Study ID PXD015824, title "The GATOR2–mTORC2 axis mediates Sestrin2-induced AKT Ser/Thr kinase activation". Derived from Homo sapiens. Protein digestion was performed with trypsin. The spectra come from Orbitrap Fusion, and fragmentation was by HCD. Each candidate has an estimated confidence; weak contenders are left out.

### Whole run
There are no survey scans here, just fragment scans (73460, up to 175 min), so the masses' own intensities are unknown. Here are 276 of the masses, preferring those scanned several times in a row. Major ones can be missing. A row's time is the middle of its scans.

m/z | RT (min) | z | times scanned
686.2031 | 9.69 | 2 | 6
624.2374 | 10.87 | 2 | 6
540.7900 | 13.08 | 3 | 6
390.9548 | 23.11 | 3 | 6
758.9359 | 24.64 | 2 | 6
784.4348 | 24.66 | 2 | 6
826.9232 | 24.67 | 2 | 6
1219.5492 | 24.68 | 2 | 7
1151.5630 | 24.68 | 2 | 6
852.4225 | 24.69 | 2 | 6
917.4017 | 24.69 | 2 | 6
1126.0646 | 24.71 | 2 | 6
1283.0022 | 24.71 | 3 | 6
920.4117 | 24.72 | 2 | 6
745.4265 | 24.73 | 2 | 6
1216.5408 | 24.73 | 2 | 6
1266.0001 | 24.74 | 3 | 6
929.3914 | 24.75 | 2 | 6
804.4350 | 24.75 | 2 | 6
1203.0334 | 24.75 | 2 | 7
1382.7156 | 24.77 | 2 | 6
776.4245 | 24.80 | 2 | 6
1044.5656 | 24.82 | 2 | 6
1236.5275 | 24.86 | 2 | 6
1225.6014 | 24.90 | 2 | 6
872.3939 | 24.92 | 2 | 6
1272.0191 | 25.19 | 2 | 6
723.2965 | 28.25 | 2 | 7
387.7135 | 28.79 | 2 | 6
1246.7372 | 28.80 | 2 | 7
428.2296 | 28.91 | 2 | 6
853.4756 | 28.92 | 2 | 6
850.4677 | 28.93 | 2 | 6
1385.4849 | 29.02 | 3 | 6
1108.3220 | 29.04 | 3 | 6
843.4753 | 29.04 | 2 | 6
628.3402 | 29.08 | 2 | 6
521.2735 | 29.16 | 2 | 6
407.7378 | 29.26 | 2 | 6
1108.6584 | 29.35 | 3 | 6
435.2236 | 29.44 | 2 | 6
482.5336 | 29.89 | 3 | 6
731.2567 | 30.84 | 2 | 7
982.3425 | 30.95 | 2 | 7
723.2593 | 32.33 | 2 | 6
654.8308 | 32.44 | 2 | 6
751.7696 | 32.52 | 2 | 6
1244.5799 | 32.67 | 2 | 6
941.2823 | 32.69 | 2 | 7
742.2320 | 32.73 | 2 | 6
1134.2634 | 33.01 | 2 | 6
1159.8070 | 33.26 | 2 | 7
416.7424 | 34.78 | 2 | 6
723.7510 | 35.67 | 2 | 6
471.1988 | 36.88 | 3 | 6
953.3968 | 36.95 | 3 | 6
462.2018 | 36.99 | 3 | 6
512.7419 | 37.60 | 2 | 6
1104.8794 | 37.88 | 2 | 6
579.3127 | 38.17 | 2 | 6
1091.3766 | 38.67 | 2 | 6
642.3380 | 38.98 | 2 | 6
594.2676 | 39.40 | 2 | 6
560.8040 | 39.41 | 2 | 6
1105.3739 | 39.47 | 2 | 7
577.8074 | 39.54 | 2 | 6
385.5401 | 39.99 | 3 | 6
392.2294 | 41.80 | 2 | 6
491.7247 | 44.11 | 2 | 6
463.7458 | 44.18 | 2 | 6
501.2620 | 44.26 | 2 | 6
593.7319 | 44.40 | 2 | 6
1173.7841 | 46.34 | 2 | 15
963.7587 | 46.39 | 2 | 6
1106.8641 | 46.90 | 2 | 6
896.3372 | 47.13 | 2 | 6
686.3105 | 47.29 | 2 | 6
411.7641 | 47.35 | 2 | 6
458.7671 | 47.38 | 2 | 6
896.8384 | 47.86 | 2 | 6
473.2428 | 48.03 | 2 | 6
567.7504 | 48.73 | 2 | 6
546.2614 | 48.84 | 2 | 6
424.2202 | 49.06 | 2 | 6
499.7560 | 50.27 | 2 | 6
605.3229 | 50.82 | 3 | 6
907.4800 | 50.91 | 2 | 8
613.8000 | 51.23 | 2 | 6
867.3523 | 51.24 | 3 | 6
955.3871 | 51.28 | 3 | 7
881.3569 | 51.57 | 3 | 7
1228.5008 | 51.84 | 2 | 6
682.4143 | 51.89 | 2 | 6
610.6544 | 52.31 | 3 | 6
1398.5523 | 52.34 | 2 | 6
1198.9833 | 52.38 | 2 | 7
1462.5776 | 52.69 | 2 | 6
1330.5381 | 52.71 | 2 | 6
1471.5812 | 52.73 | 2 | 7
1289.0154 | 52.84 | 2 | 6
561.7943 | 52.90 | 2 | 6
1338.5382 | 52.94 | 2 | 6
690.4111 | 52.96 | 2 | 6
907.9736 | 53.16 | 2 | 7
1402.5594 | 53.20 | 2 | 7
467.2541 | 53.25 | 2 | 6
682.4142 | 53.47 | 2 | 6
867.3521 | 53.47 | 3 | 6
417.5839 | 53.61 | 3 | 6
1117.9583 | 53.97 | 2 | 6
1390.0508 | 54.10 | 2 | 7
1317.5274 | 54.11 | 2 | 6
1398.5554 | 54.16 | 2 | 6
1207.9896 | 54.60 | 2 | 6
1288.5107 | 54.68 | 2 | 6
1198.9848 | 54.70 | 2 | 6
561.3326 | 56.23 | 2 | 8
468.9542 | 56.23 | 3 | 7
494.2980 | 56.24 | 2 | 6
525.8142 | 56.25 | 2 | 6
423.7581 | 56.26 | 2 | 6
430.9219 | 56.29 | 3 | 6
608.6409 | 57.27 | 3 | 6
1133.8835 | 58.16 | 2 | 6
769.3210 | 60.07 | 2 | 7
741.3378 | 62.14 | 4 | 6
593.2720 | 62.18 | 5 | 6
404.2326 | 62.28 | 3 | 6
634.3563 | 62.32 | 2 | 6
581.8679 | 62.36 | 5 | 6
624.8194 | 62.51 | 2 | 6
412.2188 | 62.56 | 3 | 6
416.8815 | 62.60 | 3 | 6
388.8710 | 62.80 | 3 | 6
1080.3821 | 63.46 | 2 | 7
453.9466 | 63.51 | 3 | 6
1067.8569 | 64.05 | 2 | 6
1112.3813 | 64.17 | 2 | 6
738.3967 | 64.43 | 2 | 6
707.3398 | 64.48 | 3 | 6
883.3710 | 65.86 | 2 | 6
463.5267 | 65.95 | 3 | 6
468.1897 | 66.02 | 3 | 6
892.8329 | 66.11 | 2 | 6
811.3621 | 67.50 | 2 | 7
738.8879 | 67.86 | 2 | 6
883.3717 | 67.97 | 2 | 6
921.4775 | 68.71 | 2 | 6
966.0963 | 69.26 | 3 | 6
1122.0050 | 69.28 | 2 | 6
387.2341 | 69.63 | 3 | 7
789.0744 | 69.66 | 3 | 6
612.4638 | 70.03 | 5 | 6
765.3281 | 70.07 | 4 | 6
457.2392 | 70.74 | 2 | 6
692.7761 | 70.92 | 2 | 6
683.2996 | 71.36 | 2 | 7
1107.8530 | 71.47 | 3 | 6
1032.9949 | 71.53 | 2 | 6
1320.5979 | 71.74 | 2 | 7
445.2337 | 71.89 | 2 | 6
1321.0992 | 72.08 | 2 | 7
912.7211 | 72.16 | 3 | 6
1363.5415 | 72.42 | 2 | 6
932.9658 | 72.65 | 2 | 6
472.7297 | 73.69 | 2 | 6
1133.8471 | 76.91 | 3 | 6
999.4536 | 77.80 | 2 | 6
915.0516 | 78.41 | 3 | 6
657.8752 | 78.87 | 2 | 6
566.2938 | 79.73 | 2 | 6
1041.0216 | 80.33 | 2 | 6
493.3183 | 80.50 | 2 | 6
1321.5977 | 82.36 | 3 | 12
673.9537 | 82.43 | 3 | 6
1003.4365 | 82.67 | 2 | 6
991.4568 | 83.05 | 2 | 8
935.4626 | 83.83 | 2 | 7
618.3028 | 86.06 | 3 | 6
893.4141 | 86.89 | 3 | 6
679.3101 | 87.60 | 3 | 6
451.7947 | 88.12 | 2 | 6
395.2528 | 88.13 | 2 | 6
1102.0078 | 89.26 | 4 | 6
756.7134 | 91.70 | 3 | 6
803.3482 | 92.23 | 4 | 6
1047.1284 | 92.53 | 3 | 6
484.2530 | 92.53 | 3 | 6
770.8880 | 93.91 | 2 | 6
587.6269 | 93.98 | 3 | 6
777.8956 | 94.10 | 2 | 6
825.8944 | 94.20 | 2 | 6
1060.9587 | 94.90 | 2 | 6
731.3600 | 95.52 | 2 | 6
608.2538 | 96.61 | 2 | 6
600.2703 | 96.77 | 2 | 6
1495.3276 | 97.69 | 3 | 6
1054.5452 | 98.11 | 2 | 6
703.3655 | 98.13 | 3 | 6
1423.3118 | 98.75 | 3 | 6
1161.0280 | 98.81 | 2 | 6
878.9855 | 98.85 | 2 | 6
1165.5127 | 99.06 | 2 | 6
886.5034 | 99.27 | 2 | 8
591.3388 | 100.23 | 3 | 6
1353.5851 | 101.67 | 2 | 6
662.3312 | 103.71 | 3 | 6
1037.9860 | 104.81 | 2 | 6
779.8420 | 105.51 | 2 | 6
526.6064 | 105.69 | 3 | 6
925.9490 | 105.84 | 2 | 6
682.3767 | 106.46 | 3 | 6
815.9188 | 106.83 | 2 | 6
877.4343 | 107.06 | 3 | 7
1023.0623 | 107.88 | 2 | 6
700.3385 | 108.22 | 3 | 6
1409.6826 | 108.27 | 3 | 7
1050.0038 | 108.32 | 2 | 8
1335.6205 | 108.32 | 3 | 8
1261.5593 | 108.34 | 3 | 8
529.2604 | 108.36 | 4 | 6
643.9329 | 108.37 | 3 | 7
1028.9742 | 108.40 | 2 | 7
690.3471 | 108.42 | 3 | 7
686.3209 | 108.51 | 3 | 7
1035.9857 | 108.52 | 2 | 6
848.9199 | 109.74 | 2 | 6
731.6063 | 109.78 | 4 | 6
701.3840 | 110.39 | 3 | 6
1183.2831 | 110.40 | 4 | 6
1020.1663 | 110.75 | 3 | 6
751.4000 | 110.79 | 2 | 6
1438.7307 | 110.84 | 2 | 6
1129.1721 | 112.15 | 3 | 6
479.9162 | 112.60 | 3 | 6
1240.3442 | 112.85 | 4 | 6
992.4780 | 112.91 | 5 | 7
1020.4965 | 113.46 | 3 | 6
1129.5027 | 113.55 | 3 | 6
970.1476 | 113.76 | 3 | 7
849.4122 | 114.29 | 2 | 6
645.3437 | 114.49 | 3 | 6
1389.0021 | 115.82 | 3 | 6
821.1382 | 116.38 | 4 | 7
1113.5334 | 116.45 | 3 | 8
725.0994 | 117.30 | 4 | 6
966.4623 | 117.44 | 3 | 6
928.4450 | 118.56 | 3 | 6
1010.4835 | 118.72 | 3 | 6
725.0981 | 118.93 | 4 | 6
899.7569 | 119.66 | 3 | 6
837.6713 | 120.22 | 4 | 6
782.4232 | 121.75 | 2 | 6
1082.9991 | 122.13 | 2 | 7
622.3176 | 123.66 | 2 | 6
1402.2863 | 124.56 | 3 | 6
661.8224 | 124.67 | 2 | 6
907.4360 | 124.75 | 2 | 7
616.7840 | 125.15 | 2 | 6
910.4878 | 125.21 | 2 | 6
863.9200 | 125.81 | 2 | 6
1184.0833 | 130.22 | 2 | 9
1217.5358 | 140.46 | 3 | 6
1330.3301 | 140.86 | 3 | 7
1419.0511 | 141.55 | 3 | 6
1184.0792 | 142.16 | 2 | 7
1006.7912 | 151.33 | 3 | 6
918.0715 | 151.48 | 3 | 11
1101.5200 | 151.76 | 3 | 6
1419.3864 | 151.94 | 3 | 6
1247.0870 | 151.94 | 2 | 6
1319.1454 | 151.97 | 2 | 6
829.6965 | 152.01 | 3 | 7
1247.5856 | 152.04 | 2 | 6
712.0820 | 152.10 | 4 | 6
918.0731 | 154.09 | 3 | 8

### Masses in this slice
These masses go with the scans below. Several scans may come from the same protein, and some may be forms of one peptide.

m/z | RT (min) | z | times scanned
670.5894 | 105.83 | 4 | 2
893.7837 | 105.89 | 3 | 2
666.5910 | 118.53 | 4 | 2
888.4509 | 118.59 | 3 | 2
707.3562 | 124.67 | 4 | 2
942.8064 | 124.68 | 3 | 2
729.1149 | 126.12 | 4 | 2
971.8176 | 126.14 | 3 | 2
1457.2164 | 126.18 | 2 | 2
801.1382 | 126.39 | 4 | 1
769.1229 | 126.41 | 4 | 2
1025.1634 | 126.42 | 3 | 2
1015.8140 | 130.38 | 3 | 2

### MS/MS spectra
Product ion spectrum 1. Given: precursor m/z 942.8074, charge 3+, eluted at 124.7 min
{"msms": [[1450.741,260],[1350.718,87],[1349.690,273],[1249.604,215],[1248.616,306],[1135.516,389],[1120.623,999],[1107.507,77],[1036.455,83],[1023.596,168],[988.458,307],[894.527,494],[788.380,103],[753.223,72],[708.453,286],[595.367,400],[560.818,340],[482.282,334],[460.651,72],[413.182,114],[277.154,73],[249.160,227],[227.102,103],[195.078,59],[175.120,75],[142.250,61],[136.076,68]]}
Sequence: YLVGSHMAEFLQTGGDPEWLLGLHR
Reliability: 99%
Close rivals: none
Protein: Sestrin-2 (SESN2, P58004)
Peak identities: 175.120 y1, 482.282 y4, 595.367 y5, 708.453 y6, 894.527 y7, 1120.623 y9, 560.818 y9++, 1349.690 y12, 1450.741 y13, 277.154 b2, 788.380 b7, 988.458 b9, 1135.516 b10, 1248.616 b11, 1107.507 b20-H2O++, 1249.604 b23-NH3++, 249.160 a2, 227.102 int(PE), 413.182 int(PEW), 136.076 immonium Y

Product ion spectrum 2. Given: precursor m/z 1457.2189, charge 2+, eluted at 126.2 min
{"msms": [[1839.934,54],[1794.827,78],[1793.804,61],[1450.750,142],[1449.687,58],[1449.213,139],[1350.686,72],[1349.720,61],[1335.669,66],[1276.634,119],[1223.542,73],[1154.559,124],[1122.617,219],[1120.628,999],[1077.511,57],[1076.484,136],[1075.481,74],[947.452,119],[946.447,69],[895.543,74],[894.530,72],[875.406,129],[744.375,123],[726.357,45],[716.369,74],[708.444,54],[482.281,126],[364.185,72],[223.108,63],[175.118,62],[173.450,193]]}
Compared with scan 1, this peptide measures about 87.02 Da heavier. Recurring here: that scan's y1, y4, y6, y7, y9 and y13. Moved by the same mass: that scan's b2 to 364.185 (b3 here), b7 to 875.406 (b8 here), b9 to 1075.481 (b10 here).
Sequence: SYLVGSHMAEFLQTGGDPEWLLGLHR
Reliability: 90%
Close rivals: none
Protein: Sestrin-2 (SESN2, P58004)
Peak identities: 175.118 y1, 482.281 y4, 708.444 y6, 894.530 y7, 1120.628 y9, 1349.720 y12, 1450.750 y13, 364.185 b3, 744.375 b7, 875.406 b8, 946.447 b9, 1075.481 b10, 1793.804 b17, 726.357 b7-H2O, 223.108 a2, 716.369 a7

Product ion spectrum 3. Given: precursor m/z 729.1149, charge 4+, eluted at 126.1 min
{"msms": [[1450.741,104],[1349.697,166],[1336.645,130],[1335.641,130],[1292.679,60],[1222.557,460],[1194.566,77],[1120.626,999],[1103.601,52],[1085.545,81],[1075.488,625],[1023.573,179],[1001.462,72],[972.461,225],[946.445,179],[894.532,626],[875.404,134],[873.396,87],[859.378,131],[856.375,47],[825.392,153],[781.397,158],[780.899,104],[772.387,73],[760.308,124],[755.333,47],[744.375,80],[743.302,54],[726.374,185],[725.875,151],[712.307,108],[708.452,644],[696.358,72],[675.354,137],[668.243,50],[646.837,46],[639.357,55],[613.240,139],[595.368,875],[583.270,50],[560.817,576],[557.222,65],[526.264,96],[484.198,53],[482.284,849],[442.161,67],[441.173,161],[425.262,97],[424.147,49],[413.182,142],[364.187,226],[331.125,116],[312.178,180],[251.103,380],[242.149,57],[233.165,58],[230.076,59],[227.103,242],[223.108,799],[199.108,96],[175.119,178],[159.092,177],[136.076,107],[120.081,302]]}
Same neutral mass as scan 2, at another charge and at about the same time. Recurring here: that scan's b10, y1, y4, y6, y7, y9, y12 and y13.
Sequence: SYLVGSHMAEFLQTGGDPEWLLGLHR
Reliability: 99%
Close rivals: none
Protein: Sestrin-2 (SESN2, P58004)
Peak identities: 175.119 y1, 312.178 y2, 425.262 y3, 482.284 y4, 595.368 y5, 708.452 y6, 894.532 y7, 1023.573 y8, 1120.626 y9, 560.817 y9++, 1292.679 y11, 646.837 y11++, 1349.697 y12, 675.354 y12++, 1450.741 y13, 725.875 y13++, 1085.545 y19++, 251.103 b2, 364.187 b3, 744.375 b7, 875.404 b8, 946.445 b9, 1075.488 b10, 1222.557 b11, 1335.641 b12, 1103.601 y9-NH3, 780.899 y14-H2O++, 781.397 y14-NH3++, 1001.462 b19-H2O++, 223.108 a2, 1194.566 a11, 199.108 int(PE-CO), 227.103 int(PE), 230.076 int(GGD), 242.149 int(LQ), 331.125 int(TGGD), 413.182 int(PEW), 526.264 int(PEWL), 120.081 immonium F, 136.076 immonium Y, 159.092 immonium W, 726.374 y13++ isotope, 1336.645 b12 isotope

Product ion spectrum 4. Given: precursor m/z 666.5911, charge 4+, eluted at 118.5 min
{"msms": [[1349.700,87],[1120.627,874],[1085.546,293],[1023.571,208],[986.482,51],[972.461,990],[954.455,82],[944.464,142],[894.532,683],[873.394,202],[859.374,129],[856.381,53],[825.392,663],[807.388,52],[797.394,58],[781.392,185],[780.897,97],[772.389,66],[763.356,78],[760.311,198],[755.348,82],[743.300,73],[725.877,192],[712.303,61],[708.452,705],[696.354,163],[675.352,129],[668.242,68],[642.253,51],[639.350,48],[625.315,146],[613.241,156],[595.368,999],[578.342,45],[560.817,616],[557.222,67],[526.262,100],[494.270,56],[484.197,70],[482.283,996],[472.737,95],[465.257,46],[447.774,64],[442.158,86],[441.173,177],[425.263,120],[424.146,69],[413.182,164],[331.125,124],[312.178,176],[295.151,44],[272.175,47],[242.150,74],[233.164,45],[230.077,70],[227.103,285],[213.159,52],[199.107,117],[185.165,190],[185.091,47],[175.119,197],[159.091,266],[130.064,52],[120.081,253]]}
Compared with scan 1, this peptide measures about 163.07 Da lighter. The peaks in common include scan 1's y1, y4, y5, y6, y7, y9, y9++ and y12. Shifted by that mass: that scan's b7 to 625.315 (b6 here), b9 to 825.392 (b8 here), b10 to 972.461 (b9 here), b11 to 1085.546 (b10 here).
Sequence: LVGSHMAEFLQTGGDPEWLLGLHR
Reliability: 99%
Close rivals: none
Protein: Sestrin-2 (SESN2, P58004)
Peak identities: 175.119 y1, 312.178 y2, 425.263 y3, 482.283 y4, 595.368 y5, 708.452 y6, 894.532 y7, 447.774 y7++, 1023.571 y8, 1120.627 y9, 560.817 y9++, 1349.700 y12, 675.352 y12++, 725.877 y13++, 213.159 b2, 494.270 b5, 625.315 b6, 696.354 b7, 825.392 b8, 972.461 b9, 1085.546 b10, 295.151 y2-NH3, 465.257 y4-NH3, 578.342 y5-NH3, 780.897 y14-H2O++, 781.392 y14-NH3++, 807.388 b8-H2O, 954.455 b9-H2O, 763.356 b15-H2O++, 185.165 a2, 797.394 a8, 944.464 a9, 199.107 int(PE-CO), 227.103 int(PE), 230.077 int(GGD), 242.150 int(LQ), 331.125 int(TGGD), 413.182 int(PEW), 639.350 int(PEWLL), 120.081 immonium F, 159.091 immonium W

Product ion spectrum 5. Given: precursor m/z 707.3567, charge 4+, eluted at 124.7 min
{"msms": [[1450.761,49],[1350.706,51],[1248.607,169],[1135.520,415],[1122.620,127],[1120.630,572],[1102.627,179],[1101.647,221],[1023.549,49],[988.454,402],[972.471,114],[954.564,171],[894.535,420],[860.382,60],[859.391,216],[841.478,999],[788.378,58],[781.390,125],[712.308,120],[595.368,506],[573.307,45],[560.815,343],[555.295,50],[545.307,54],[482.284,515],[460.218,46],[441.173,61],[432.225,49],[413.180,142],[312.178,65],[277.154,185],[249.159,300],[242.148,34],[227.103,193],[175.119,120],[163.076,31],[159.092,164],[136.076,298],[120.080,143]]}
Same neutral mass as scan 1, in a different charge state and at about the same time. Recurring here: that scan's b11, y1, y4, y5, y7, y9, y9++ and y13.
Sequence: YLVGSHMAEFLQTGGDPEWLLGLHR
Reliability: 99%
Close rivals: none
Protein: Sestrin-2 (SESN2, P58004)
Peak identities: 175.119 y1, 312.178 y2, 482.284 y4, 595.368 y5, 894.535 y7, 1120.630 y9, 560.815 y9++, 1450.761 y13, 277.154 b2, 788.378 b7, 988.454 b9, 1135.520 b10, 1248.607 b11, 1102.627 y9-H2O, 781.390 y14-NH3++, 249.159 a2, 227.103 int(PE), 242.148 int(LQ), 413.180 int(PEW), 120.080 immonium F, 136.076 immonium Y, 159.092 immonium W

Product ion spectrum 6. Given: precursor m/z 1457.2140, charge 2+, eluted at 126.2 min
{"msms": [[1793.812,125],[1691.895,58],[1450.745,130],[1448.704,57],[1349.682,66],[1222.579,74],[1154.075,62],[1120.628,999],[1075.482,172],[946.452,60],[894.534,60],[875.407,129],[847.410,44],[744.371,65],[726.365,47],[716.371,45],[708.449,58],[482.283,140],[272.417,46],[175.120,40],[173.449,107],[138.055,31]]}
The same precursor as scan 2 and at about the same time. Recurring here: scan 2's b10, b17, y1, y4, y6, y7, y9 and y13.
Sequence: SYLVGSHMAEFLQTGGDPEWLLGLHR
Reliability: 90%
Close rivals: none
Protein: Sestrin-2 (SESN2, P58004)
Peak identities: 175.120 y1, 482.283 y4, 708.449 y6, 894.534 y7, 1120.628 y9, 1349.682 y12, 1450.745 y13, 1691.895 y15, 1154.075 y20++, 744.371 b7, 875.407 b8, 946.452 b9, 1075.482 b10, 1222.579 b11, 1793.812 b17, 726.365 b7-H2O, 716.371 a7, 847.410 a8, 1448.704 precursor-NH3++

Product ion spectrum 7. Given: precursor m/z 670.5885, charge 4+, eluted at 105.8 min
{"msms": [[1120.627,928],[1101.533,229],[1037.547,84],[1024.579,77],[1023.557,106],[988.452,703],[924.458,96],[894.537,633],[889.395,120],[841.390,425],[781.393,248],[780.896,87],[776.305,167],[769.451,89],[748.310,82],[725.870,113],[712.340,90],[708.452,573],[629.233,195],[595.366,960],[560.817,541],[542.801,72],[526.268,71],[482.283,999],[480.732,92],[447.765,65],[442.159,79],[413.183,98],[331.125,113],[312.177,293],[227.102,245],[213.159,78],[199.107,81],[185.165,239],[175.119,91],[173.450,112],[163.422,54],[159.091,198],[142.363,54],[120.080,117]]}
Compared with scan 4, this peptide measures about 15.99 Da heavier. Shared peaks include that scan's y5, y6, y7, y7++, y8, y9, y9++ and y13++. Shifted by that mass: that scan's b7 to 712.340, b8 to 841.390, b9 to 988.452, b10 to 1101.533.
Sequence: LVGSHM[+15.9949]AEFLQTGGDPEWLLGLHR
Reliability: 95%
Close rivals: LVGSH[+15.9949]MAEFLQTGGDPEWLLGLHR 5%
The fragments leave the site open.
Protein: Sestrin-2 (SESN2, P58004)
Peak identities (top candidate): 175.119 y1, 312.177 y2, 482.283 y4, 595.366 y5, 708.452 y6, 894.537 y7, 447.765 y7++, 1023.557 y8, 1120.627 y9, 560.817 y9++, 725.870 y13++, 213.159 b2, 712.340 b7, 841.390 b8, 988.452 b9, 1101.533 b10, 780.896 y14-H2O++, 781.393 y14-NH3++, 924.458 b9-CH4SO, 185.165 a2, 199.107 int(PE-CO), 227.102 int(PE), 331.125 int(TGGD), 413.183 int(PEW), 526.268 int(PEWL), 120.080 immonium F, 159.091 immonium W

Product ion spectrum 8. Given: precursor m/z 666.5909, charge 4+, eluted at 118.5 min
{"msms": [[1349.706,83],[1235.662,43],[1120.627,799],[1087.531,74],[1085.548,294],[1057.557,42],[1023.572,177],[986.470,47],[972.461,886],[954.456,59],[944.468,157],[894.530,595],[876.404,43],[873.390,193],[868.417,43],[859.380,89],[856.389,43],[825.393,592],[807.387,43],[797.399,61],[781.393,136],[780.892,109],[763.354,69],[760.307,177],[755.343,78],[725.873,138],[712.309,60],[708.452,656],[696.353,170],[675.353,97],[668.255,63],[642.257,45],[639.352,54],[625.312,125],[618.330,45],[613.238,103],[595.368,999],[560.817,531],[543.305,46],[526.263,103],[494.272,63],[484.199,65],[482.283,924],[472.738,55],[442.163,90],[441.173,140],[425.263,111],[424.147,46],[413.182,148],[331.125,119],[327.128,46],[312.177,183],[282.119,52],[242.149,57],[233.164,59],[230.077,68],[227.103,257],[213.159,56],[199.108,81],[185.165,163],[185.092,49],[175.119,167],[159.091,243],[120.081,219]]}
Same precursor as scan 4 and at about the same time. Recurring here: that scan's y6, y7, y8, y9, y9++, y12, y12++ and y13++.
Sequence: LVGSHMAEFLQTGGDPEWLLGLHR
Reliability: 99%
Close rivals: none
Protein: Sestrin-2 (SESN2, P58004)
Peak identities: 175.119 y1, 312.177 y2, 425.263 y3, 482.283 y4, 595.368 y5, 708.452 y6, 894.530 y7, 1023.572 y8, 1120.627 y9, 560.817 y9++, 1235.662 y10, 618.330 y10++, 1349.706 y12, 675.353 y12++, 725.873 y13++, 213.159 b2, 494.272 b5, 625.312 b6, 696.353 b7, 825.393 b8, 972.461 b9, 1085.548 b10, 781.393 y14-NH3++, 807.387 b8-H2O, 954.456 b9-H2O, 763.354 b15-H2O++, 876.404 b17-H2O++, 185.165 a2, 797.399 a8, 944.468 a9, 199.108 int(PE-CO), 227.103 int(PE), 230.077 int(GGD), 242.149 int(LQ), 282.119 int(GSH), 327.128 int(GGDP), 331.125 int(TGGD), 413.182 int(PEW), 526.263 int(PEWL), 639.352 int(PEWLL), 120.081 immonium F, 159.091 immonium W

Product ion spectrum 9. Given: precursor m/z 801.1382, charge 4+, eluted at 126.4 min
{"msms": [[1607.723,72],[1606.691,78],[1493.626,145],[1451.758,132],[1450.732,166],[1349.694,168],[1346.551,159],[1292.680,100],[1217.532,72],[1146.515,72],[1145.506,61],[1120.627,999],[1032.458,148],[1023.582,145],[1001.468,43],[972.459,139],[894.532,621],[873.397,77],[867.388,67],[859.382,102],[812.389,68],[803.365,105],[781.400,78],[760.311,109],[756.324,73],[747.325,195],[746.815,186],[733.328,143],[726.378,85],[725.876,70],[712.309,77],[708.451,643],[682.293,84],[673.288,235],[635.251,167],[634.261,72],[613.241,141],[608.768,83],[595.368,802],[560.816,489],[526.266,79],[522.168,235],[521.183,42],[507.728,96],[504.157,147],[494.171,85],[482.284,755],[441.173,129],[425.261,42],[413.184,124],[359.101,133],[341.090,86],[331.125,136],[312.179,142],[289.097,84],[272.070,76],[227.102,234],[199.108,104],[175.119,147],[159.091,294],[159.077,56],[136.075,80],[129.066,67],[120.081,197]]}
Relative to scan 3, this peptide measures about 288.09 Da heavier. Shared peaks include that scan's y7, y8, y9, y9++, y11, y12, y13 and y13++. Shifted by that mass: scan 3's b7 to 1032.458 (b9 here).
Sequence: QC[+57.0215]SYLVGSHMAEFLQTGGDPEWLLGLHR
Reliability: 99%
Close rivals: none
Protein: Sestrin-2 (SESN2, P58004)
Peak identities: 175.119 y1, 312.179 y2, 425.261 y3, 482.284 y4, 595.368 y5, 708.451 y6, 894.532 y7, 1023.582 y8, 1120.627 y9, 560.816 y9++, 1292.680 y11, 1349.694 y12, 1450.732 y13, 725.876 y13++, 289.097 b2, 1032.458 b9, 682.293 b12++, 272.070 b2-NH3, 359.101 b3-NH3, 521.183 b4-H2O, 522.168 b4-NH3, 634.261 b5-H2O, 635.251 b5-NH3, 733.328 b6-H2O, 507.728 b9-H2O++, 608.768 b11-H2O++, 1346.551 b12-NH3, 673.288 b12-H2O++, 1493.626 b13-NH3, 746.815 b13-H2O++, 1606.691 b14-NH3, 803.365 b14-H2O++, 867.388 b15-H2O++, 159.077 int(TG), 199.108 int(PE-CO), 227.102 int(PE), 331.125 int(TGGD), 413.184 int(PEW), 526.266 int(PEWL), 120.081 immonium F, 136.075 immonium Y, 159.091 immonium W, 726.378 y13++ isotope

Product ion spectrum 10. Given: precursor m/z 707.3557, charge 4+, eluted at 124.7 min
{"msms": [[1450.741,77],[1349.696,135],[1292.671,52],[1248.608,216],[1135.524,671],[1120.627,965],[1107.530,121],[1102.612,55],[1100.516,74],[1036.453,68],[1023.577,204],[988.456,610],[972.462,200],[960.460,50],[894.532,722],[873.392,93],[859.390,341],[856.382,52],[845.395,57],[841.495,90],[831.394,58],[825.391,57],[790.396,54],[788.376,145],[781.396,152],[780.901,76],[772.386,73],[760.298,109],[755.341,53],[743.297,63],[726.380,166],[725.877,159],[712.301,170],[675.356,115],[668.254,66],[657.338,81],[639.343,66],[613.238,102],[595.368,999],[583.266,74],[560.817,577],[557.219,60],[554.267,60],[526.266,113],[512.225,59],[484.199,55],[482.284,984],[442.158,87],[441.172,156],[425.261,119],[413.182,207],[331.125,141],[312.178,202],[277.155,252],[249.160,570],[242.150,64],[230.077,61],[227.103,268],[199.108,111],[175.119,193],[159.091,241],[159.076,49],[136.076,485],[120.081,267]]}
The same precursor as scan 5 and at about the same time. Recurring here: that scan's y1, y2, y4, y5, y7, y9, y9++ and y13.
Sequence: YLVGSHMAEFLQTGGDPEWLLGLHR
Reliability: 99%
Close rivals: none
Protein: Sestrin-2 (SESN2, P58004)
Peak identities: 175.119 y1, 312.178 y2, 425.261 y3, 482.284 y4, 595.368 y5, 894.532 y7, 1023.577 y8, 1120.627 y9, 560.817 y9++, 1292.671 y11, 1349.696 y12, 675.356 y12++, 1450.741 y13, 725.877 y13++, 277.155 b2, 657.338 b6, 788.376 b7, 988.456 b9, 1135.524 b10, 1248.608 b11, 1102.612 y9-H2O, 780.901 y14-H2O++, 781.396 y14-NH3++, 1107.530 b20-H2O++, 249.160 a2, 960.460 a9, 159.076 int(TG), 199.108 int(PE-CO), 227.103 int(PE), 230.077 int(GGD), 242.150 int(LQ), 331.125 int(TGGD), 413.182 int(PEW), 526.266 int(PEWL), 120.081 immonium F, 136.076 immonium Y, 159.091 immonium W, 726.380 y13++ isotope

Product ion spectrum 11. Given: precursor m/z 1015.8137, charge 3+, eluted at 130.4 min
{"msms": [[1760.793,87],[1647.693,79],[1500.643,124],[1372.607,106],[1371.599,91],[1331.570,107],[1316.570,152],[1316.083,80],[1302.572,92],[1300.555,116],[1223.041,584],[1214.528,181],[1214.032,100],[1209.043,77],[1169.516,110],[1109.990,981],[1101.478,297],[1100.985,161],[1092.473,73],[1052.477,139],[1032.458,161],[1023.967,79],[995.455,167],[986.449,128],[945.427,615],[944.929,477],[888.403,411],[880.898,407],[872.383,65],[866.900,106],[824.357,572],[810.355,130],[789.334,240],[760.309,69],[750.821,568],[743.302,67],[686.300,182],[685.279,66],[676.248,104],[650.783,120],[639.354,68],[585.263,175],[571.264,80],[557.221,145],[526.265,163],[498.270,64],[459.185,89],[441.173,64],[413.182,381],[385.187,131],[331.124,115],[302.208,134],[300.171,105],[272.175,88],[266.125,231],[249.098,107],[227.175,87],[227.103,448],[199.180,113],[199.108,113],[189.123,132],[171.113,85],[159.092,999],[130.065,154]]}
Sequence: HQC[+57.0215]SYLVGSHMAEFLQTGGDPEWLLGL
Reliability: 99%
Close rivals: none
Protein: Sestrin-2 (SESN2, P58004)
Peak identities: 189.123 y2, 302.208 y3, 266.125 b2, 676.248 b5, 789.334 b6, 888.403 b7, 945.427 b8, 1032.458 b9, 1169.516 b10, 585.263 b10++, 1300.555 b11, 650.783 b11++, 1371.599 b12, 686.300 b12++, 1500.643 b13, 750.821 b13++, 1647.693 b14, 824.357 b14++, 1760.793 b15, 880.898 b15++, 944.929 b16++, 995.455 b17++, 1023.967 b18++, 1052.477 b19++, 1109.990 b20++, 1223.041 b22++, 1316.083 b23++, 1372.607 b24++, 171.113 y2-H2O, 249.098 b2-NH3, 872.383 b15-NH3++, 986.449 b17-H2O++, 1100.985 b20-H2O++, 1101.478 b20-NH3++, 1214.032 b22-H2O++, 1214.528 b22-NH3++, 199.108 int(PE-CO), 199.180 int(LL-CO), 227.103 int(PE), 227.175 int(LL), 272.175 int(WL-CO), 300.171 int(WL), 331.124 int(TGGD), 413.182 int(PEW), 526.265 int(PEWL), 639.354 int(PEWLL), 159.092 immonium W

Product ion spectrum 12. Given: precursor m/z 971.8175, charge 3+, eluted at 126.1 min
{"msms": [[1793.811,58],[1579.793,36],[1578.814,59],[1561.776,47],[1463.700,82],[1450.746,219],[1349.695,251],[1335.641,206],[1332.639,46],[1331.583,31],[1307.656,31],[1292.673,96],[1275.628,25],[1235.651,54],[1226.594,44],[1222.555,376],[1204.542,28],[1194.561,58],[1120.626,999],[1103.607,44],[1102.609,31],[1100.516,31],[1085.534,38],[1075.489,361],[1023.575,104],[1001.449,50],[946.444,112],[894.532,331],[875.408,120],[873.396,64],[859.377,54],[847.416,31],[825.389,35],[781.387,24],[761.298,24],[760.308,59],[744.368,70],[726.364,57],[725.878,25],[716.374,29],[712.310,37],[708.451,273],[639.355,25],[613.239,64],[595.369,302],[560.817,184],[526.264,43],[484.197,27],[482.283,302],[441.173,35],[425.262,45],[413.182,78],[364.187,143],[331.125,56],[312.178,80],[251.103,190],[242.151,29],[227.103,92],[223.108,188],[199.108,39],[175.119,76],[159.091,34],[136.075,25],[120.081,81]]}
The same neutral mass as scan 3, at another charge and at about the same time. Recurring here: scan 3's y8, y9, y9++, y11, y12, y13, y13++ and y19++.
Sequence: SYLVGSHMAEFLQTGGDPEWLLGLHR
Reliability: 99%
Close rivals: none
Protein: Sestrin-2 (SESN2, P58004)
Peak identities: 175.119 y1, 312.178 y2, 425.262 y3, 482.283 y4, 595.369 y5, 708.451 y6, 894.532 y7, 1023.575 y8, 1120.626 y9, 560.817 y9++, 1235.651 y10, 1292.673 y11, 1349.695 y12, 1450.746 y13, 725.878 y13++, 1578.814 y14, 1085.534 y19++, 1275.628 y23++, 251.103 b2, 364.187 b3, 744.368 b7, 875.408 b8, 946.444 b9, 1075.489 b10, 1222.555 b11, 1335.641 b12, 1463.700 b13, 1793.811 b17, 1102.609 y9-H2O, 1103.607 y9-NH3, 1561.776 y14-NH3, 781.387 y14-NH3++, 726.364 b7-H2O, 1204.542 b11-H2O, 1001.449 b19-H2O++, 223.108 a2, 716.374 a7, 847.416 a8, 1194.561 a11, 199.108 int(PE-CO), 227.103 int(PE), 242.151 int(LQ), 331.125 int(TGGD), 413.182 int(PEW), 526.264 int(PEWL), 639.355 int(PEWLL), 120.081 immonium F, 136.075 immonium Y, 159.091 immonium W

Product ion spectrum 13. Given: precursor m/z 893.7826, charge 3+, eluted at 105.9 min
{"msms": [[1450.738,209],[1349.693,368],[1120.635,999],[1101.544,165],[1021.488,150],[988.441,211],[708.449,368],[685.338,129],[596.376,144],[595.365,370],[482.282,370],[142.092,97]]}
The same neutral mass as scan 7, in a different charge state and at about the same time. The peaks in common include that scan's b10, y4, y5, y6 and y9.
Sequence: LVGSHM[+15.9949]AEFLQTGGDPEWLLGLHR
Reliability: 85%
Close rivals: something else 15%
Protein: Sestrin-2 (SESN2, P58004)
Peak identities: 482.282 y4, 595.365 y5, 708.449 y6, 1120.635 y9, 1349.693 y12, 1450.738 y13, 1101.544 b10, 685.338 b13-H2O++

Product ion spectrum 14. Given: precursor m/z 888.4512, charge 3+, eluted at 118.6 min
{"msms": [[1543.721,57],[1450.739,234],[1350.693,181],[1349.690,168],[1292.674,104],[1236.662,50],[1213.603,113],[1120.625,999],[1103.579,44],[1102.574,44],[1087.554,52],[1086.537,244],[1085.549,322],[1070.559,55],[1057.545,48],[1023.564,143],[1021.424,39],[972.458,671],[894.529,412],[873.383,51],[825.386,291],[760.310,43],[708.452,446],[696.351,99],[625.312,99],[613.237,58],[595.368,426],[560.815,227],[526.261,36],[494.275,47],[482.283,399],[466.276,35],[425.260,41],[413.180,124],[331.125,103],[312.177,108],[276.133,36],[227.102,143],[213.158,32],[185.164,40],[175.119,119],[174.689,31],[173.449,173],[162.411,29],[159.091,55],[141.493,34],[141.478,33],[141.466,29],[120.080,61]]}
Same neutral mass as scan 8, at another charge and at about the same time. The peaks in common include scan 8's y4, y5, y6, y7, y8, y9, y9++ and y12.
Sequence: LVGSHMAEFLQTGGDPEWLLGLHR
Reliability: 99%
Close rivals: none
Protein: Sestrin-2 (SESN2, P58004)
Peak identities: 175.119 y1, 312.177 y2, 425.260 y3, 482.283 y4, 595.368 y5, 708.452 y6, 894.529 y7, 1023.564 y8, 1120.625 y9, 560.815 y9++, 1292.674 y11, 1349.690 y12, 1450.739 y13, 213.158 b2, 494.275 b5, 625.312 b6, 696.351 b7, 825.386 b8, 972.458 b9, 1085.549 b10, 1213.603 b11, 1543.721 b15, 185.164 a2, 466.276 a5, 1057.545 a10, 227.102 int(PE), 331.125 int(TGGD), 413.180 int(PEW), 120.080 immonium F, 159.091 immonium W, 1350.693 y12 isotope

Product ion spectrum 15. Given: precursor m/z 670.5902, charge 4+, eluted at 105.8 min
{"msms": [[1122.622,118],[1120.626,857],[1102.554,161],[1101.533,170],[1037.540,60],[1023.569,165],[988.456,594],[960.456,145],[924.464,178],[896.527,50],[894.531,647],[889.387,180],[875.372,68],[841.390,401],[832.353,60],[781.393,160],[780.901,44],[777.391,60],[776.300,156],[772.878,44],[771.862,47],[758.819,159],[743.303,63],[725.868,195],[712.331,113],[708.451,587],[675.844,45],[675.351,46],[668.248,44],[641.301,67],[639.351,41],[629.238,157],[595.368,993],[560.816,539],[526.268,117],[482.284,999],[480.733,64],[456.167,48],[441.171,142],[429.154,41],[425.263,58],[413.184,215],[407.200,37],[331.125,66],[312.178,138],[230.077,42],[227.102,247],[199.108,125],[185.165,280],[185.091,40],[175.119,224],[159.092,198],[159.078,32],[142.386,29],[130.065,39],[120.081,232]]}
Same neutral mass as scan 13, at another charge and at about the same time. Recurring here: that scan's b10, y4, y5, y6 and y9.
Sequence: LVGSHM[+15.9949]AEFLQTGGDPEWLLGLHR
Reliability: 95%
Close rivals: none
Protein: Sestrin-2 (SESN2, P58004)
Peak identities: 175.119 y1, 312.178 y2, 425.263 y3, 482.284 y4, 595.368 y5, 708.451 y6, 894.531 y7, 1023.569 y8, 1120.626 y9, 560.816 y9++, 675.351 y12++, 725.868 y13++, 641.301 b6, 841.390 b8, 988.456 b9, 1101.533 b10, 780.901 y14-H2O++, 781.393 y14-NH3++, 777.391 b8-CH4SO, 1037.540 b10-CH4SO, 185.165 a2, 960.456 a9, 159.078 int(TG), 199.108 int(PE-CO), 227.102 int(PE), 230.077 int(GGD), 331.125 int(TGGD), 413.184 int(PEW), 429.154 int(GSHM[+15.9949]), 526.268 int(PEWL), 639.351 int(PEWLL), 120.081 immonium F, 159.092 immonium W

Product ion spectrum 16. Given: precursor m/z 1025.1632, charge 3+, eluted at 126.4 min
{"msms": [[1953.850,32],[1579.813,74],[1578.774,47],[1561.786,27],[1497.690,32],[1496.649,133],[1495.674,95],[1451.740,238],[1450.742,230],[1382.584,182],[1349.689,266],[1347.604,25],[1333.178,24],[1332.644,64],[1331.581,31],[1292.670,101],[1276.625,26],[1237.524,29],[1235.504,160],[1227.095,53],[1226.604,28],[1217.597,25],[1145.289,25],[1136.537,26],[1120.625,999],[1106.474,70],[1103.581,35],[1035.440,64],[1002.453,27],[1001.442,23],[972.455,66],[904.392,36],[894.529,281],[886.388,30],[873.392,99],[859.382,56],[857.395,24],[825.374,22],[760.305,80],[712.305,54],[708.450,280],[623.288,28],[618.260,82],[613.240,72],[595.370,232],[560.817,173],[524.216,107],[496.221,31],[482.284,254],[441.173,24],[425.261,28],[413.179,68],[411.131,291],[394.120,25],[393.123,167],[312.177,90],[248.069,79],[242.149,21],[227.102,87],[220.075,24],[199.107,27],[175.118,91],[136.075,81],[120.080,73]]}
Relative to scan 9, the neutral mass is about 128.06 Da lighter. Shared peaks include scan 9's y5, y6, y7, y9, y9++, y11, y12 and y13. Shifted by that mass, divided by the ion's charge: that scan's b9 to 904.392 (b8 here), b12++ to 618.260 (b11++ here).
Sequence: C[+57.0215]SYLVGSHMAEFLQTGGDPEWLLGLHR
Reliability: 99%
Close rivals: none
Protein: Sestrin-2 (SESN2, P58004)
Peak identities: 175.118 y1, 312.177 y2, 425.261 y3, 482.284 y4, 595.370 y5, 708.450 y6, 894.529 y7, 1120.625 y9, 560.817 y9++, 1292.670 y11, 1349.689 y12, 1450.742 y13, 1578.774 y14, 248.069 b2, 411.131 b3, 524.216 b4, 623.288 b5, 904.392 b8, 1035.440 b9, 1106.474 b10, 1235.504 b11, 618.260 b11++, 1382.584 b12, 1495.674 b13, 1953.850 b18, 1103.581 y9-NH3, 1561.786 y14-NH3, 1217.597 y22-NH3++, 393.123 b3-H2O, 886.388 b8-H2O, 220.075 a2, 496.221 a4, 199.107 int(PE-CO), 227.102 int(PE), 242.149 int(LQ), 413.179 int(PEW), 120.080 immonium F, 136.075 immonium Y, 1451.740 y13 isotope

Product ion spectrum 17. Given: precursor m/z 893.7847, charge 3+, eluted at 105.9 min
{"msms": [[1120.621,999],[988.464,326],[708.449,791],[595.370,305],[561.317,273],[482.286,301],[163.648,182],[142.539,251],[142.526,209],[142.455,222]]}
The same neutral mass as scan 15, at another charge and at about the same time. Shared peaks include that scan's b9, y4, y5, y6 and y9.
Sequence: LVGSHM[+15.9949]AEFLQTGGDPEWLLGLHR
Reliability: 55%
Close rivals: something else 45%
Protein: Sestrin-2 (SESN2, P58004), if the peptide is right
Peak identities: 482.286 y4, 595.370 y5, 708.449 y6, 1120.621 y9, 988.464 b9

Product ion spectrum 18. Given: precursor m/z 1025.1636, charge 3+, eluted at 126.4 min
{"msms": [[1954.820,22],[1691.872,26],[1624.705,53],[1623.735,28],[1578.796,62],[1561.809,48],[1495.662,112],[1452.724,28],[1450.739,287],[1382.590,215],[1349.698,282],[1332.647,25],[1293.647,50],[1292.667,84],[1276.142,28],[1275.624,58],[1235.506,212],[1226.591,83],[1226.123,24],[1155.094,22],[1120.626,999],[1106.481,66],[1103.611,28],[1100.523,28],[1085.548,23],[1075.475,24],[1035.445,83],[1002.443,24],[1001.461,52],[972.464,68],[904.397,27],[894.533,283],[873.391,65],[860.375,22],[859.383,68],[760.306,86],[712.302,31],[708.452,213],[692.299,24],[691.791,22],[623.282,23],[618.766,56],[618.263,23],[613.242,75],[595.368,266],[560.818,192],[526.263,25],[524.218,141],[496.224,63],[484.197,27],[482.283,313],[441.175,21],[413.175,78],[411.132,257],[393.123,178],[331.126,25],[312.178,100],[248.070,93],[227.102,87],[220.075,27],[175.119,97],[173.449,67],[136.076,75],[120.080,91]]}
Same precursor as scan 16 and at about the same time. Recurring here: scan 16's y6, y7, y9, y9++, y11, y12, y13 and y14.
Sequence: C[+57.0215]SYLVGSHMAEFLQTGGDPEWLLGLHR
Reliability: 99%
Close rivals: none
Protein: Sestrin-2 (SESN2, P58004)
Peak identities: 175.119 y1, 312.178 y2, 482.283 y4, 595.368 y5, 708.452 y6, 894.533 y7, 1120.626 y9, 560.818 y9++, 1292.667 y11, 1349.698 y12, 1450.739 y13, 1578.796 y14, 1691.872 y15, 1085.548 y19++, 1275.624 y23++, 248.070 b2, 411.132 b3, 524.218 b4, 623.282 b5, 904.397 b8, 1035.445 b9, 1106.481 b10, 1235.506 b11, 618.263 b11++, 1382.590 b12, 691.791 b12++, 1495.662 b13, 1623.735 b14, 1103.611 y9-NH3, 1332.647 y12-NH3, 393.123 b3-H2O, 220.075 a2, 496.224 a4, 227.102 int(PE), 331.126 int(TGGD), 526.263 int(PEWL), 120.080 immonium F, 136.076 immonium Y, 692.299 b12++ isotope

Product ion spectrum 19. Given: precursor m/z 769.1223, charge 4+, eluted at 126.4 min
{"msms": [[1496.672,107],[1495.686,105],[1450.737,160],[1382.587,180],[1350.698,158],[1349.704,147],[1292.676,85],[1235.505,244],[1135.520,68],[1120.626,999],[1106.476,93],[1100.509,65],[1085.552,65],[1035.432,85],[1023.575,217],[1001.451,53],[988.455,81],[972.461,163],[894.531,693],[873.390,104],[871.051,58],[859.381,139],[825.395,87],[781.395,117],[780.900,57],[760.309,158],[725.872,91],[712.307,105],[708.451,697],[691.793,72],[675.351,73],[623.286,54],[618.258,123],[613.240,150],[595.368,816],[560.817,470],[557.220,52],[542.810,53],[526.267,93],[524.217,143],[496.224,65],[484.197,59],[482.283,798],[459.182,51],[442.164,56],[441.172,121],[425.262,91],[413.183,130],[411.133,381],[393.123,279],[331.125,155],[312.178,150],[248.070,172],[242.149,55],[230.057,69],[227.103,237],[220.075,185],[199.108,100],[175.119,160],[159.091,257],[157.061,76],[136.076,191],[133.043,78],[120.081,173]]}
Same neutral mass as scan 16, in a different charge state and at about the same time. Shared peaks include scan 16's y5, y6, y7, y9, y9++, y11, y12 and y13.
Sequence: C[+57.0215]SYLVGSHMAEFLQTGGDPEWLLGLHR
Reliability: 99%
Close rivals: none
Protein: Sestrin-2 (SESN2, P58004)
Peak identities: 175.119 y1, 312.178 y2, 425.262 y3, 482.283 y4, 595.368 y5, 708.451 y6, 894.531 y7, 1023.575 y8, 1120.626 y9, 560.817 y9++, 1292.676 y11, 1349.704 y12, 675.351 y12++, 1450.737 y13, 725.872 y13++, 248.070 b2, 411.133 b3, 524.217 b4, 623.286 b5, 1035.432 b9, 1106.476 b10, 618.258 b11++, 1382.587 b12, 691.793 b12++, 780.900 y14-H2O++, 781.395 y14-NH3++, 230.057 b2-H2O, 393.123 b3-H2O, 133.043 a1, 220.075 a2, 496.224 a4, 199.108 int(PE-CO), 227.103 int(PE), 242.149 int(LQ), 331.125 int(TGGD), 413.183 int(PEW), 526.267 int(PEWL), 120.081 immonium F, 136.076 immonium Y, 159.091 immonium W, 1350.698 y12 isotope

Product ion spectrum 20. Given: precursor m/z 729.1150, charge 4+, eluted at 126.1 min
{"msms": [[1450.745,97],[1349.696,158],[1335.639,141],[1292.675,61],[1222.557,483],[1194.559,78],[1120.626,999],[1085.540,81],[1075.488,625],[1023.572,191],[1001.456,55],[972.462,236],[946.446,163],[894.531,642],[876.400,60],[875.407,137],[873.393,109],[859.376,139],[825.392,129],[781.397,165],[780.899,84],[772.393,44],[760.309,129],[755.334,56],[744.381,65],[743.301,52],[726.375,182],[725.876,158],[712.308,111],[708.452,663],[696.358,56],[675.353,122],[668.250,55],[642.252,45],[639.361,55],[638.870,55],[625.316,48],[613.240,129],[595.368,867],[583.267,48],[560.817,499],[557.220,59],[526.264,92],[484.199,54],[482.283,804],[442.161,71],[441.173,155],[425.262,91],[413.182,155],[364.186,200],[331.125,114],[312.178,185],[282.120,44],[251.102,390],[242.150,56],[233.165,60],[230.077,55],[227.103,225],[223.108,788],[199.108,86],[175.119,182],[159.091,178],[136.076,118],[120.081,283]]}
Same neutral mass as scan 12, at another charge and at about the same time. Shared peaks include scan 12's y8, y9, y9++, y11, y12, y13, y13++ and y19++.
Sequence: SYLVGSHMAEFLQTGGDPEWLLGLHR
Reliability: 99%
Close rivals: none
Protein: Sestrin-2 (SESN2, P58004)
Peak identities: 175.119 y1, 312.178 y2, 425.262 y3, 482.283 y4, 595.368 y5, 708.452 y6, 894.531 y7, 1023.572 y8, 1120.626 y9, 560.817 y9++, 1292.675 y11, 1349.696 y12, 675.353 y12++, 1450.745 y13, 725.876 y13++, 1085.540 y19++, 251.102 b2, 364.186 b3, 875.407 b8, 946.446 b9, 1075.488 b10, 1222.557 b11, 1335.639 b12, 780.899 y14-H2O++, 781.397 y14-NH3++, 1001.456 b19-H2O++, 223.108 a2, 1194.559 a11, 199.108 int(PE-CO), 227.103 int(PE), 230.077 int(GGD), 242.150 int(LQ), 282.120 int(GSH), 331.125 int(TGGD), 413.182 int(PEW), 526.264 int(PEWL), 120.081 immonium F, 136.076 immonium Y, 159.091 immonium W, 726.375 y13++ isotope

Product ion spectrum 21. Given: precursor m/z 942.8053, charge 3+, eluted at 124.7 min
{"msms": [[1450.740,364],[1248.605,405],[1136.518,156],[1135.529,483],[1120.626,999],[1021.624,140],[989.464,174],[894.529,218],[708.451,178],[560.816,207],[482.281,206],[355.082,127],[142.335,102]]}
Same neutral mass as scan 10, at another charge and at about the same time. Shared peaks include that scan's b10, b11, y4, y7, y9, y9++ and y13.
Sequence: YLVGSHMAEFLQTGGDPEWLLGLHR
Reliability: 90%
Close rivals: none
Protein: Sestrin-2 (SESN2, P58004)
Peak identities: 482.281 y4, 708.451 y6, 894.529 y7, 1120.626 y9, 560.816 y9++, 1450.740 y13, 1135.529 b10, 1248.605 b11

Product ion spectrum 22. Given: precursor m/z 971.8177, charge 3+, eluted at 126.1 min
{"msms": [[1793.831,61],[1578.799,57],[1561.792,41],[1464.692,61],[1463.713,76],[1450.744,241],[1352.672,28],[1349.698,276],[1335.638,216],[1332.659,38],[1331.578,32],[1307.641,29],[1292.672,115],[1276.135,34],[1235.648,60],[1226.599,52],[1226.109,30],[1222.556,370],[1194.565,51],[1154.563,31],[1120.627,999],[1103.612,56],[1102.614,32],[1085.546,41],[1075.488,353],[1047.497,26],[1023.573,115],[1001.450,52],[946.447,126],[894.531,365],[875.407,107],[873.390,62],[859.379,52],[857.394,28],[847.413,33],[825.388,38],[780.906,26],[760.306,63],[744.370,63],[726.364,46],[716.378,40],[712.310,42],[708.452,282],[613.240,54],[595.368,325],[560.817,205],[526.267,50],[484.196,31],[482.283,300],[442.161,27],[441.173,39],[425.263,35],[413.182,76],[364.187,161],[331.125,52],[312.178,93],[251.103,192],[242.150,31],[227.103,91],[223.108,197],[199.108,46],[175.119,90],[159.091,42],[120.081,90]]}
Same neutral mass as scan 20, at another charge and at about the same time. Shared peaks include that scan's y7, y8, y9, y9++, y11, y12, y13 and y19++.
Sequence: SYLVGSHMAEFLQTGGDPEWLLGLHR
Reliability: 99%
Close rivals: none
Protein: Sestrin-2 (SESN2, P58004)
Peak identities: 175.119 y1, 312.178 y2, 425.263 y3, 482.283 y4, 595.368 y5, 708.452 y6, 894.531 y7, 1023.573 y8, 1120.627 y9, 560.817 y9++, 1235.648 y10, 1292.672 y11, 1349.698 y12, 1450.744 y13, 1578.799 y14, 1085.546 y19++, 251.103 b2, 364.187 b3, 744.370 b7, 875.407 b8, 946.447 b9, 1075.488 b10, 1222.556 b11, 1335.638 b12, 1793.831 b17, 1102.614 y9-H2O, 1332.659 y12-NH3, 780.906 y14-H2O++, 726.364 b7-H2O, 857.394 b8-H2O, 1001.450 b19-H2O++, 223.108 a2, 716.378 a7, 847.413 a8, 1047.497 a10, 1194.565 a11, 1307.641 a12, 199.108 int(PE-CO), 227.103 int(PE), 242.150 int(LQ), 331.125 int(TGGD), 413.182 int(PEW), 526.267 int(PEWL), 120.081 immonium F, 159.091 immonium W

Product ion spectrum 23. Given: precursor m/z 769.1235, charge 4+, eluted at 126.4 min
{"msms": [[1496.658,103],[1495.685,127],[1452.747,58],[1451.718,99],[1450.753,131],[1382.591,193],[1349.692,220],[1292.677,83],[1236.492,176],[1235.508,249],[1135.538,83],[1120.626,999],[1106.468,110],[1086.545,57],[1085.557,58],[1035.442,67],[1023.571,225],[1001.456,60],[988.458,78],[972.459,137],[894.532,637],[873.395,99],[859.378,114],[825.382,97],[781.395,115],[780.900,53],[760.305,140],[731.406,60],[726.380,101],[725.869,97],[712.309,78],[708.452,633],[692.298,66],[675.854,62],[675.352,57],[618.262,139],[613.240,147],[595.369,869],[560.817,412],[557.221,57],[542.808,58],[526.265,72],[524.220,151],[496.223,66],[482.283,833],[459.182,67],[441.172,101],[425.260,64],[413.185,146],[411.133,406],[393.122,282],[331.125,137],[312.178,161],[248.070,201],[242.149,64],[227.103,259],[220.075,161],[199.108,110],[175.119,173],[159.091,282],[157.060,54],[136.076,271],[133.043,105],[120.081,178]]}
Same neutral mass as scan 16, in a different charge state and at about the same time. The peaks in common include that scan's y5, y6, y7, y9, y9++, y11, y12 and y13.
Sequence: C[+57.0215]SYLVGSHMAEFLQTGGDPEWLLGLHR
Reliability: 99%
Close rivals: none
Protein: Sestrin-2 (SESN2, P58004)
Peak identities: 175.119 y1, 312.178 y2, 425.260 y3, 482.283 y4, 595.369 y5, 708.452 y6, 894.532 y7, 1023.571 y8, 1120.626 y9, 560.817 y9++, 1292.677 y11, 1349.692 y12, 675.352 y12++, 1450.753 y13, 725.869 y13++, 1085.557 y19++, 248.070 b2, 411.133 b3, 524.220 b4, 1035.442 b9, 1106.468 b10, 1235.508 b11, 618.262 b11++, 1382.591 b12, 1495.685 b13, 780.900 y14-H2O++, 781.395 y14-NH3++, 393.122 b3-H2O, 133.043 a1, 220.075 a2, 496.223 a4, 199.108 int(PE-CO), 227.103 int(PE), 242.149 int(LQ), 331.125 int(TGGD), 526.265 int(PEWL), 120.081 immonium F, 136.076 immonium Y, 159.091 immonium W, 675.854 y12++ isotope

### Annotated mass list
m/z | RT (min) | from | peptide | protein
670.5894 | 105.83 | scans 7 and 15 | LVGSHM[+15.9949]AEFLQTGGDPEWLLGLHR | SESN2
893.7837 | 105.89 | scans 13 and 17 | LVGSHM[+15.9949]AEFLQTGGDPEWLLGLHR | SESN2
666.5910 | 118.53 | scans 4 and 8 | LVGSHMAEFLQTGGDPEWLLGLHR | SESN2
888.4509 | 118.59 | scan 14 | LVGSHMAEFLQTGGDPEWLLGLHR | SESN2
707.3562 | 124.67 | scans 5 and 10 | YLVGSHMAEFLQTGGDPEWLLGLHR | SESN2
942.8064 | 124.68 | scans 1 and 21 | YLVGSHMAEFLQTGGDPEWLLGLHR | SESN2
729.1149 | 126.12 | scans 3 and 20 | SYLVGSHMAEFLQTGGDPEWLLGLHR | SESN2
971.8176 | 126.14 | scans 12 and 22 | SYLVGSHMAEFLQTGGDPEWLLGLHR | SESN2
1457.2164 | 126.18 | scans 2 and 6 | SYLVGSHMAEFLQTGGDPEWLLGLHR | SESN2
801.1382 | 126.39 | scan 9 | QC[+57.0215]SYLVGSHMAEFLQTGGDPEWLLGLHR | SESN2
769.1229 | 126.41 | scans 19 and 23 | C[+57.0215]SYLVGSHMAEFLQTGGDPEWLLGLHR | SESN2
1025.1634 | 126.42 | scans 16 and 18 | C[+57.0215]SYLVGSHMAEFLQTGGDPEWLLGLHR | SESN2
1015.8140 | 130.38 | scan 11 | HQC[+57.0215]SYLVGSHMAEFLQTGGDPEWLLGL | SESN2

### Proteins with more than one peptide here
- Scans 1, 2, 3, 4, 5, 6, 7, 8, 9, 10, 11, 12, 13, 14, 15, 16, 18, 19, 20, 21, 22 and 23: 6 peptides of Sestrin-2 (SESN2, P58004). These scans cover residues 123-151 of its 480 residues. Scan 17 may belong here too.